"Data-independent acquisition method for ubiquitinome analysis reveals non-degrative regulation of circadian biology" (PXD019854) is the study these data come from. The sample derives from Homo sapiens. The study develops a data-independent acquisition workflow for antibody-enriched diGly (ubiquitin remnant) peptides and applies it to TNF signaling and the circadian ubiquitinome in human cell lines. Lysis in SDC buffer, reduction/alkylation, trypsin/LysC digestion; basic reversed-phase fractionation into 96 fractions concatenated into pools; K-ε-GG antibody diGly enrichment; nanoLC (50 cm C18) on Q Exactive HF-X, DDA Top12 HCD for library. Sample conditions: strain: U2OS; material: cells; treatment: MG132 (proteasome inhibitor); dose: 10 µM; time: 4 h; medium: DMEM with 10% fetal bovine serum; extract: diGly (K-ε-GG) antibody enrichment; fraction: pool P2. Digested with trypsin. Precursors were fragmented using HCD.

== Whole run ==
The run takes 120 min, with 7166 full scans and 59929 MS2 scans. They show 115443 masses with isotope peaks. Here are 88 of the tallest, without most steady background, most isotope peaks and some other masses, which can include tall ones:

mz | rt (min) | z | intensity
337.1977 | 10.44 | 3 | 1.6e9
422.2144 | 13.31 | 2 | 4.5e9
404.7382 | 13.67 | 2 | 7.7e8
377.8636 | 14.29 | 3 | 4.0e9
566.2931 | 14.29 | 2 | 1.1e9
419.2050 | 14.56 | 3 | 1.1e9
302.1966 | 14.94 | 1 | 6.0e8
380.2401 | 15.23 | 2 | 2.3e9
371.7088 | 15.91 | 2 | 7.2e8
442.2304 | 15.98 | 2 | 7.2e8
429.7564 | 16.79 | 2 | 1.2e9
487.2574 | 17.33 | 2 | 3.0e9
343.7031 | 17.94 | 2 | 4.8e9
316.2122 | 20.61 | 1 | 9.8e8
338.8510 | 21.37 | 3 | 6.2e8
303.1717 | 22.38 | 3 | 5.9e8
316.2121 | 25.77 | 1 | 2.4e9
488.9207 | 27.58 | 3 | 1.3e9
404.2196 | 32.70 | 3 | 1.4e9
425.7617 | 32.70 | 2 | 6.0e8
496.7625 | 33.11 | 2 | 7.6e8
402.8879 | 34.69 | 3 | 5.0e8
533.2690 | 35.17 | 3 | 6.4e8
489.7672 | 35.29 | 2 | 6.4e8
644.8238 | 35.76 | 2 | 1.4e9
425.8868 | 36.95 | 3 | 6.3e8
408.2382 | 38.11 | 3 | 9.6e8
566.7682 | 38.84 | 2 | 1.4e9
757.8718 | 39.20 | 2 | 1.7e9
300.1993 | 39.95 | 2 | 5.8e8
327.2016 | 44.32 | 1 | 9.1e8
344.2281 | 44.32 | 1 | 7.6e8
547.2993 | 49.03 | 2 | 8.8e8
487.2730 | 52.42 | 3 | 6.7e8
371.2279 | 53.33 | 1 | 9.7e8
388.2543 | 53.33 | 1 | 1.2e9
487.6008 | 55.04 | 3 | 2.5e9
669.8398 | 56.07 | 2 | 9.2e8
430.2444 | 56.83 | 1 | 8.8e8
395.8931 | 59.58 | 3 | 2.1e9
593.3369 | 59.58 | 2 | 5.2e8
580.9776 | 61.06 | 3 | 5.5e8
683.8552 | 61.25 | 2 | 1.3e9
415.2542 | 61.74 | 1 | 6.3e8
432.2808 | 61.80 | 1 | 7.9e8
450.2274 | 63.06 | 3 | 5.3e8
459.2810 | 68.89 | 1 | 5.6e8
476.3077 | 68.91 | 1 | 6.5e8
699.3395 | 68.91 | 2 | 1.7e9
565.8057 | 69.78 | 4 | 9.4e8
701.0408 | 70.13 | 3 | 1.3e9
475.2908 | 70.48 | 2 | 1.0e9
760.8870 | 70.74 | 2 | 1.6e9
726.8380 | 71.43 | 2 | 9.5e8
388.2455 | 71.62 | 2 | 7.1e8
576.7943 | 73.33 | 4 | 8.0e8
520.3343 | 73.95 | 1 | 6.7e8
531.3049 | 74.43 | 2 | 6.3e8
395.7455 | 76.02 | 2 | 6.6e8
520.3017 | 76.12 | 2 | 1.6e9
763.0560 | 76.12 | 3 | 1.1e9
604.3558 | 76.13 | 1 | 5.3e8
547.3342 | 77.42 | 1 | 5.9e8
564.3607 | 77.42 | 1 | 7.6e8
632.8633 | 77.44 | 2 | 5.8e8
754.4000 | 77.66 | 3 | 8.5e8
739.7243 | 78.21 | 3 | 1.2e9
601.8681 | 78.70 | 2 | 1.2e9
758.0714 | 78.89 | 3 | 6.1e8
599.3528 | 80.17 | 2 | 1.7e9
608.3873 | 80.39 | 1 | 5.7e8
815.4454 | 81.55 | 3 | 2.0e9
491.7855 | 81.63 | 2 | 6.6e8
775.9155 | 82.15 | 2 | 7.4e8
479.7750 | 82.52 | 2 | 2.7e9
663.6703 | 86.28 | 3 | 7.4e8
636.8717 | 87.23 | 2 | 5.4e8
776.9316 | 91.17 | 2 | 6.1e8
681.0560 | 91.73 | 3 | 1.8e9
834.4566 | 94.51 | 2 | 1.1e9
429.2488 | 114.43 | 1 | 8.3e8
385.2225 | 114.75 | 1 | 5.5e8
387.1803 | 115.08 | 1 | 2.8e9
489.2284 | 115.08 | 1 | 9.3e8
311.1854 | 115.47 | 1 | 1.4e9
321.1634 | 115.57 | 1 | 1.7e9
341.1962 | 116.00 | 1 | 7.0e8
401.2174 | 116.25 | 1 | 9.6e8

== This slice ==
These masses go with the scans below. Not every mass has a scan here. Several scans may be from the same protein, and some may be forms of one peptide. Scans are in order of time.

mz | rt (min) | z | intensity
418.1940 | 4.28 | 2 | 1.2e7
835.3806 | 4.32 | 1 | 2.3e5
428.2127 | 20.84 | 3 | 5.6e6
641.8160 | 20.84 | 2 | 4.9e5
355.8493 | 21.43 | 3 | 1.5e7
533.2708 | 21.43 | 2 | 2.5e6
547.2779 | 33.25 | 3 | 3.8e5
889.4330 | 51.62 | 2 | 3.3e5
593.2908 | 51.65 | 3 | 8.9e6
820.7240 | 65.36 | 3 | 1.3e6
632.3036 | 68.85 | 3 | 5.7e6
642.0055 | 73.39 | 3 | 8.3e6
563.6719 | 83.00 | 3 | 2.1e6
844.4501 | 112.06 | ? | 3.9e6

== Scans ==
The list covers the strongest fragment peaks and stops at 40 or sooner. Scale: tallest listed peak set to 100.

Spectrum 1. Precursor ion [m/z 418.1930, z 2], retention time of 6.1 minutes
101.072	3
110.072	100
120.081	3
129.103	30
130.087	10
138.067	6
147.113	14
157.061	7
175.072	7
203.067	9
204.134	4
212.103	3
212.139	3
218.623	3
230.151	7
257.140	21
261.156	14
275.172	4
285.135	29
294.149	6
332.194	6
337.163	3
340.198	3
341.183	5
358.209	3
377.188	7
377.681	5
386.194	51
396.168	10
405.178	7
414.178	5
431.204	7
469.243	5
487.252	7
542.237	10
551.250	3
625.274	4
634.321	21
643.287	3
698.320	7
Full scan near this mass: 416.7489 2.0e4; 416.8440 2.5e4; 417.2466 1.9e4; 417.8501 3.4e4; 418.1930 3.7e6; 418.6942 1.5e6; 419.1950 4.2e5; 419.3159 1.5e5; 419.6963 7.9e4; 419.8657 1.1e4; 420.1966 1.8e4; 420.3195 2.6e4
Call: M(+15.99)AVSHM(+15.99)K [0.90]
Assigned peaks:
m/z 147.113: y1+
m/z 294.149: y2+
m/z 431.204: y3+
m/z 405.178: b4+
m/z 542.237: b5+
m/z 129.103: y1-H2O+
m/z 130.087: y1-NH3+
m/z 230.151: y2-CH4SO+
m/z 414.178: y3-NH3+
m/z 341.183: b4-CH4SO+
m/z 625.274: b6-CH4SO+
m/z 386.194: parent-CH4SO++
m/z 110.072: immonium H

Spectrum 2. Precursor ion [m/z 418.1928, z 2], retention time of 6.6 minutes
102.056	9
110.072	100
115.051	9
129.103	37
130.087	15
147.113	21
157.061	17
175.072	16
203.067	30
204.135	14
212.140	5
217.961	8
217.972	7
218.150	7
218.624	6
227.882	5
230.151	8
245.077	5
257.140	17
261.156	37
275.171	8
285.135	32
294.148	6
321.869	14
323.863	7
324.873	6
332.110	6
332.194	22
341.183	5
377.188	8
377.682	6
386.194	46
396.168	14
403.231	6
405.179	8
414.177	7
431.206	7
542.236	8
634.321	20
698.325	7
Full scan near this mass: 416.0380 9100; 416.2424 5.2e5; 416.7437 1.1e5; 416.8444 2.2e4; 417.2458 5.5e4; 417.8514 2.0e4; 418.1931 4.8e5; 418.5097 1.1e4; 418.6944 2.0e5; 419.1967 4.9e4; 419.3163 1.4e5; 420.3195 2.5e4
Same precursor as scan 1. Shared peaks include that scan's b4+, b5+, y1+, y2+ and y3+.
Call: M(+15.99)AVSHM(+15.99)K [0.90]
Assigned peaks:
m/z 147.113: y1+
m/z 294.148: y2+
m/z 431.206: y3+
m/z 405.179: b4+
m/z 542.236: b5+
m/z 129.103: y1-H2O+
m/z 130.087: y1-NH3+
m/z 230.151: y2-CH4SO+
m/z 414.177: y3-NH3+
m/z 341.183: b4-CH4SO+
m/z 386.194: parent-CH4SO++
m/z 110.072: immonium H

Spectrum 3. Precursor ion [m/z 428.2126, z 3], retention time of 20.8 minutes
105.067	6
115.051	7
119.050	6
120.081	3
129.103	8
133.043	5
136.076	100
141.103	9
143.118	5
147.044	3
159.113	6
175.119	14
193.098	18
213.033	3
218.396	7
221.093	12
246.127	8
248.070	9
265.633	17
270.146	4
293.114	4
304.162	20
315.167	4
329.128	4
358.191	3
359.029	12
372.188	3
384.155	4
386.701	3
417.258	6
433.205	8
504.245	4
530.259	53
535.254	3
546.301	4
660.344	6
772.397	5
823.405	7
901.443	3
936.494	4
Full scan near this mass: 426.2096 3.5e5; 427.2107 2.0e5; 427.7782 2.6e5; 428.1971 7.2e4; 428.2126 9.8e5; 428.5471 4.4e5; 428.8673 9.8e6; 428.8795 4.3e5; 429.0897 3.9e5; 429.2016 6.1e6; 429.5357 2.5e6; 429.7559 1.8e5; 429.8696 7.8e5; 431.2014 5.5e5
Call: VSC(+57.02)LYNEK(+114.04)R [0.99]
Assigned peaks:
m/z 175.119: y1+
m/z 417.258: y2+
m/z 546.301: y3+
m/z 660.344: y4+
m/z 823.405: y5+
m/z 936.494: y6+
m/z 329.128: b3-H2O+
m/z 159.113: a2+
m/z 133.043: immonium C(cam)
m/z 136.076: immonium Y

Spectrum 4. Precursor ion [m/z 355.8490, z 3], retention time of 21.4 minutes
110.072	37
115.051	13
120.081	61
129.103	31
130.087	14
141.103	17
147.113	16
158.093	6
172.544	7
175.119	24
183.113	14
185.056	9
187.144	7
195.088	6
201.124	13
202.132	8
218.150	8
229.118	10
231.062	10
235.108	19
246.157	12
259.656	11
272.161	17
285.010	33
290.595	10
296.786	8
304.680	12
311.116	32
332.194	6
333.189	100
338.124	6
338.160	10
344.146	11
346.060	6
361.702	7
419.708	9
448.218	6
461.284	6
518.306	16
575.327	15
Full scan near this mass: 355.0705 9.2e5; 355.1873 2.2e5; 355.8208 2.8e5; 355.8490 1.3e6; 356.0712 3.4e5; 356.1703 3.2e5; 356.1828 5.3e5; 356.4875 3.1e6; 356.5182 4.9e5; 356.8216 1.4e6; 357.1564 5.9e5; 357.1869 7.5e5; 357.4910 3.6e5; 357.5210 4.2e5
Call: LDDFK(+114.04)SAR [0.99]
Assigned peaks:
m/z 175.119: y1+
m/z 246.157: y2+
m/z 333.189: y3+
m/z 575.327: y4+
m/z 361.702: y5++
m/z 229.118: b2+
m/z 344.146: b3+
m/z 158.093: y1-NH3+
m/z 201.124: a2+
m/z 120.081: immonium F

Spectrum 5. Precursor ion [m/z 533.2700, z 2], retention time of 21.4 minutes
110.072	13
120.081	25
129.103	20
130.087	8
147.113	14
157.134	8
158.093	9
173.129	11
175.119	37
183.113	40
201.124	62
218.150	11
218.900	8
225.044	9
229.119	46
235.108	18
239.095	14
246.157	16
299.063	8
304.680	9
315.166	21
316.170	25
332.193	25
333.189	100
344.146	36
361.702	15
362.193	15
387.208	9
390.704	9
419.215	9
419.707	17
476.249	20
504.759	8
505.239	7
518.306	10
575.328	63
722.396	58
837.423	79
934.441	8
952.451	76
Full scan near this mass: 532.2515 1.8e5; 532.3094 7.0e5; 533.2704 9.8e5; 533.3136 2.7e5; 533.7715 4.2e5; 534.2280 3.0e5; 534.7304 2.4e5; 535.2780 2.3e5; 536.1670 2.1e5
Same neutral mass as scan 4, at another charge and at about the same time. Recurring here: that scan's b2+, b3+, y1+, y2+, y3+, y4+ and y5++.
Call: LDDFK(+114.04)SAR [0.99]
Assigned peaks:
m/z 175.119: y1+
m/z 246.157: y2+
m/z 333.189: y3+
m/z 575.328: y4+
m/z 722.396: y5+
m/z 361.702: y5++
m/z 837.423: y6+
m/z 419.215: y6++
m/z 952.451: y7+
m/z 229.119: b2+
m/z 344.146: b3+
m/z 158.093: y1-NH3+
m/z 934.441: y7-H2O+
m/z 201.124: a2+
m/z 505.239: internal DFK(+114.04)
m/z 120.081: immonium F

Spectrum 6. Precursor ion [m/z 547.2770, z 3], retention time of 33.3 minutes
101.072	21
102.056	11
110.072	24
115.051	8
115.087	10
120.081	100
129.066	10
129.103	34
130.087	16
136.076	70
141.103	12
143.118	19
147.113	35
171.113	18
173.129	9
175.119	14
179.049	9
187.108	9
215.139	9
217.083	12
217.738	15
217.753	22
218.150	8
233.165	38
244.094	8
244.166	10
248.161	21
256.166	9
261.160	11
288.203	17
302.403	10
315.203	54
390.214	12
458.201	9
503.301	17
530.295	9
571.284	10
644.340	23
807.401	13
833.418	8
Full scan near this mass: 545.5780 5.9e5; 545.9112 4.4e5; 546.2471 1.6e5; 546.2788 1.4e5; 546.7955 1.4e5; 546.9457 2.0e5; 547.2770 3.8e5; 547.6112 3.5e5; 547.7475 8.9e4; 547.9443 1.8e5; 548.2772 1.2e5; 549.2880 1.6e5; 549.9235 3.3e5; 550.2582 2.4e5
Call: K(+114.04)FLSDQYNSQPAK [0.99]
Assigned peaks:
m/z 147.113: y1+
m/z 218.150: y2+
m/z 315.203: y3+
m/z 530.295: y5+
m/z 644.340: y6+
m/z 807.401: y7+
m/z 390.214: b2+
m/z 503.301: b3+
m/z 833.418: b6+
m/z 129.103: y1-H2O+
m/z 130.087: y1-NH3+
m/z 233.165: internal FL-CO
m/z 244.094: internal DQ
m/z 261.160: internal FL
m/z 101.072: immonium Q
m/z 120.081: immonium F
m/z 136.076: immonium Y

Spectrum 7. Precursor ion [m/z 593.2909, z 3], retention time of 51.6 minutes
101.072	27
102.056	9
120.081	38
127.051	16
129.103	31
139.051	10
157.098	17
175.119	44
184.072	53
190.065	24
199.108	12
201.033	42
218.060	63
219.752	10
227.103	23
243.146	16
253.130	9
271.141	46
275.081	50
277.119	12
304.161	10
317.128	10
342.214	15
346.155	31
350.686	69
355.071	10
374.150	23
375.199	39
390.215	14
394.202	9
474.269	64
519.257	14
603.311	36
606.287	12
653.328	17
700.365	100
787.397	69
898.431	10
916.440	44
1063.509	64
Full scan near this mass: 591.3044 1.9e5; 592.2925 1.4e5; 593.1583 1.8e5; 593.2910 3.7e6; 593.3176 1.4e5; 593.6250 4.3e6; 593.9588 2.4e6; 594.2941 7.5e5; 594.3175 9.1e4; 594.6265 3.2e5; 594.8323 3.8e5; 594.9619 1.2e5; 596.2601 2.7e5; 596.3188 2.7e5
Call: GC(+57.02)GVVK(+114.04)FESPEVAER [0.99]
Assigned peaks:
m/z 175.119: y1+
m/z 304.161: y2+
m/z 375.199: y3+
m/z 474.269: y4+
m/z 603.311: y5+
m/z 700.365: y6+
m/z 350.686: y6++
m/z 787.397: y7+
m/z 394.202: y7++
m/z 916.440: y8+
m/z 1063.509: y9+
m/z 653.328: y10++
m/z 218.060: b2+
m/z 275.081: b3+
m/z 374.150: b4+
m/z 898.431: y8-H2O+
m/z 190.065: a2+
m/z 346.155: a4+
m/z 129.103: internal GV-CO
m/z 157.098: internal GV
m/z 199.108: internal PE-CO
m/z 227.103: internal PE
m/z 277.119: internal FE
m/z 317.128: internal C(+57.02)GV
m/z 342.214: internal VK(+114.04)
m/z 390.215: internal K(+114.04)F
m/z 519.257: internal K(+114.04)FE
m/z 606.287: internal K(+114.04)FES
m/z 102.056: immonium E
m/z 120.081: immonium F

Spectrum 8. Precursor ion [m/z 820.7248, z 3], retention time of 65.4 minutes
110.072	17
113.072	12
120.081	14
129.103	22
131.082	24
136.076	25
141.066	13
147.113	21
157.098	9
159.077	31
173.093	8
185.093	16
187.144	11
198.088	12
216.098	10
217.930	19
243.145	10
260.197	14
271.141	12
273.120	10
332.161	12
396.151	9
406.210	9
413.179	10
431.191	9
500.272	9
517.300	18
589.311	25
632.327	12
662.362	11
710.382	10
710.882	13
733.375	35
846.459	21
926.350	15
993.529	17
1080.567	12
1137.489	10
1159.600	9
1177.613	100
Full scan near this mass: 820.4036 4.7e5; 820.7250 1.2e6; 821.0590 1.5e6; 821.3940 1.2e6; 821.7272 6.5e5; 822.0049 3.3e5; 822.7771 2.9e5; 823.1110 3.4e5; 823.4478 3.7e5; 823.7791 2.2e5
Call: GTGNTSTDGSYK(+114.04)PSFLTDQELK [0.99]
Assigned peaks:
m/z 147.113: y1+
m/z 260.197: y2+
m/z 517.300: y4+
m/z 632.327: y5+
m/z 733.375: y6+
m/z 846.459: y7+
m/z 993.529: y8+
m/z 1080.567: y9+
m/z 1177.613: y10+
m/z 589.311: y10++
m/z 710.382: y11++
m/z 159.077: b2+
m/z 216.098: b3+
m/z 431.191: b5+
m/z 129.103: y1-H2O+
m/z 500.272: y4-NH3+
m/z 1159.600: y10-H2O+
m/z 141.066: b2-H2O+
m/z 198.088: b3-H2O+
m/z 413.179: b5-H2O+
m/z 131.082: a2+
m/z 157.098: internal PS-CO
m/z 185.093: internal PS
m/z 273.120: internal TGN
m/z 332.161: internal PSF
m/z 406.210: internal YK(+114.04)
m/z 120.081: immonium F
m/z 136.076: immonium Y
m/z 710.882: y11++ M+1

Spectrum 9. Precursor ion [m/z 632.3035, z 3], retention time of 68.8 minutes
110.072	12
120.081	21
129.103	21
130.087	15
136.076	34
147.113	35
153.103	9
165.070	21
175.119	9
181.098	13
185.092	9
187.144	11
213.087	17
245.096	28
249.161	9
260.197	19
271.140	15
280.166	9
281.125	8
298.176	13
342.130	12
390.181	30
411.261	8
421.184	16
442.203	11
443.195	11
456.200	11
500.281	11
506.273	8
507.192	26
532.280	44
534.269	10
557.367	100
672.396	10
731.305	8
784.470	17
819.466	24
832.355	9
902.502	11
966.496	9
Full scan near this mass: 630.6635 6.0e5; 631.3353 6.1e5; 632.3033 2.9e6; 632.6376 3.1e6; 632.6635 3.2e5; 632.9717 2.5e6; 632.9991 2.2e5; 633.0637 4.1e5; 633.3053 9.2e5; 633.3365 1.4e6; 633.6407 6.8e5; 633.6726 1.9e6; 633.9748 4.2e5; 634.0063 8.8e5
Call: M(+15.99)K(+114.04)PDETPM(+15.99)FDPSLLK [0.99]
Assigned peaks:
m/z 147.113: y1+
m/z 260.197: y2+
m/z 187.144: y3++
m/z 557.367: y5+
m/z 672.396: y6+
m/z 819.466: y7+
m/z 966.496: y8+
m/z 532.280: y9++
m/z 390.181: b2+
m/z 731.305: b5+
m/z 832.355: b6+
m/z 129.103: y1-H2O+
m/z 130.087: y1-NH3+
m/z 902.502: y8-CH4SO+
m/z 500.281: y9-CH4SO++
m/z 456.200: b7-H2O++
m/z 185.092: internal PS
m/z 213.087: internal PD
m/z 245.096: internal PM(+15.99)
m/z 280.166: internal PSL-H2O
m/z 298.176: internal PSL
m/z 342.130: internal PDE
m/z 411.261: internal PSLL
m/z 507.192: internal PM(+15.99)FD
m/z 120.081: immonium F

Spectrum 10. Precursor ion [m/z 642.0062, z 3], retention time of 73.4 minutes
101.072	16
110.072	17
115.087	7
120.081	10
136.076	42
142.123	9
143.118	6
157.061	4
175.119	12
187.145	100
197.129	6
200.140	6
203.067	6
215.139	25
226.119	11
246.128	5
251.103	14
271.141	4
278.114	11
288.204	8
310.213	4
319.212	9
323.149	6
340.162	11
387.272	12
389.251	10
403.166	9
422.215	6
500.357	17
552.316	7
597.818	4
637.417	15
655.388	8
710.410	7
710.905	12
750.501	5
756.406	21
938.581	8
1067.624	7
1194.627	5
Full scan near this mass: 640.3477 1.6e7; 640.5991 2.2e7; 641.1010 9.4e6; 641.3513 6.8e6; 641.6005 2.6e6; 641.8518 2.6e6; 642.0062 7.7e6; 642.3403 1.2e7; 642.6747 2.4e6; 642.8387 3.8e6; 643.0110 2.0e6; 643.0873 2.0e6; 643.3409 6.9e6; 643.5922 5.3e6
Call: ITLEC(+57.02)LPQNVGFYK(+114.04)K [0.70]; ITLEC(+57.02)LPQNVGFYKK(+114.04) [0.20]
Assigned peaks under the best match:
m/z 389.251: y2+
m/z 552.316: y3+
m/z 756.406: y5+
m/z 1194.627: y9+
m/z 597.818: y9++
m/z 215.139: b2+
m/z 197.129: b2-H2O+
m/z 310.213: b3-H2O+
m/z 187.145: a2+
m/z 226.119: internal PQ
m/z 271.141: internal NVG
m/z 340.162: internal PQN
m/z 403.166: internal LEC(+57.02)
m/z 101.072: immonium Q
m/z 120.081: immonium F
m/z 136.076: immonium Y

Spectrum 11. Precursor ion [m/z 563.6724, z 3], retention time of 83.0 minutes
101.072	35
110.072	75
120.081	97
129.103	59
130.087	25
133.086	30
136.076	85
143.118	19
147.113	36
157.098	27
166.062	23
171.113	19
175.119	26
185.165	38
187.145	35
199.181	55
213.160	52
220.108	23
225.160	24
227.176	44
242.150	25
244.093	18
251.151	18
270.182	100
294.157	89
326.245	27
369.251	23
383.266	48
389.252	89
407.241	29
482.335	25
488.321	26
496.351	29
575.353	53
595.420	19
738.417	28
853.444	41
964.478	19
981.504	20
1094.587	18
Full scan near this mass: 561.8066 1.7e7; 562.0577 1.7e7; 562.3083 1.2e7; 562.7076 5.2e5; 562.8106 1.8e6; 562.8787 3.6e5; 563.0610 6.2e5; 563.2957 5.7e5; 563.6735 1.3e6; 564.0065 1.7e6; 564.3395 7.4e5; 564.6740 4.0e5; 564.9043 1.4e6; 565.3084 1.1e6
Call: VGLVLLLQDYSVK(+114.04)K [0.99]
Assigned peaks:
m/z 147.113: y1+
m/z 389.252: y2+
m/z 488.321: y3+
m/z 575.353: y4+
m/z 738.417: y5+
m/z 853.444: y6+
m/z 981.504: y7+
m/z 1094.587: y8+
m/z 157.098: b2+
m/z 270.182: b3+
m/z 369.251: b4+
m/z 482.335: b5+
m/z 595.420: b6+
m/z 130.087: y1-NH3+
m/z 964.478: y7-NH3+
m/z 129.103: a2+
m/z 143.118: internal GL-CO
m/z 171.113: internal GL
m/z 185.165: internal LV-CO
m/z 199.181: internal LL-CO
m/z 213.160: internal LV
m/z 227.176: internal LL
m/z 242.150: internal LQ
m/z 244.093: internal QD
m/z 326.245: internal LVL
m/z 383.266: internal GLVL
m/z 101.072: immonium Q
m/z 136.076: immonium Y

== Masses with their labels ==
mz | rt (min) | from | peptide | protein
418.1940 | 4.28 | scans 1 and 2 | M(+15.99)AVSHM(+15.99)K | ARNT (or a close relative)
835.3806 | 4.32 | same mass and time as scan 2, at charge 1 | M(+15.99)AVSHM(+15.99)K | ARNT (or a close relative)
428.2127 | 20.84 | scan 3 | VSC(+57.02)LYNEK(+114.04)R | RADX
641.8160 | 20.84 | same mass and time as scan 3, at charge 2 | VSC(+57.02)LYNEK(+114.04)R | RADX
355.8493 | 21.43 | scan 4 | LDDFK(+114.04)SAR | RADX
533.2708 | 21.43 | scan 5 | LDDFK(+114.04)SAR | RADX
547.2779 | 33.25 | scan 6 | K(+114.04)FLSDQYNSQPAK | RADX
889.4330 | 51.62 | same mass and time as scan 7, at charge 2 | GC(+57.02)GVVK(+114.04)FESPEVAER | HNRNPM
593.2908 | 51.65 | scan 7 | GC(+57.02)GVVK(+114.04)FESPEVAER | HNRNPM
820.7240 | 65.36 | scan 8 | GTGNTSTDGSYK(+114.04)PSFLTDQELK | ARNT
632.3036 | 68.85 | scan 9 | M(+15.99)K(+114.04)PDETPM(+15.99)FDPSLLK | GNPNAT1
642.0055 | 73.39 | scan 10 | ITLEC(+57.02)LPQNVGFYK(+114.04)K (site uncertain) | GNPNAT1
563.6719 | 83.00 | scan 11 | VGLVLLLQDYSVK(+114.04)K | RADX
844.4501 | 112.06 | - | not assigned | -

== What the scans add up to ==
- Scans 1, 2 and 8: 2 peptides of Aryl hydrocarbon receptor nuclear translocator (ARNT, P27540). These scans cover residues 134-140 and 144-165 of its 789 residues. 1 of the peptides could also come from a close relative.
- Scans 3, 4, 5, 6 and 11: 4 peptides of RPA-related protein RADX (RADX, Q6NSI4). These scans cover residues 134-142, 292-305, 716-728 and 739-746 of its 855 residues.
- Scans 9 and 10: 2 peptides of Glucosamine 6-phosphate N-acetyltransferase (GNPNAT1, Q96EK6). These scans cover residues 1-15 and 153-167 of its 184 residues.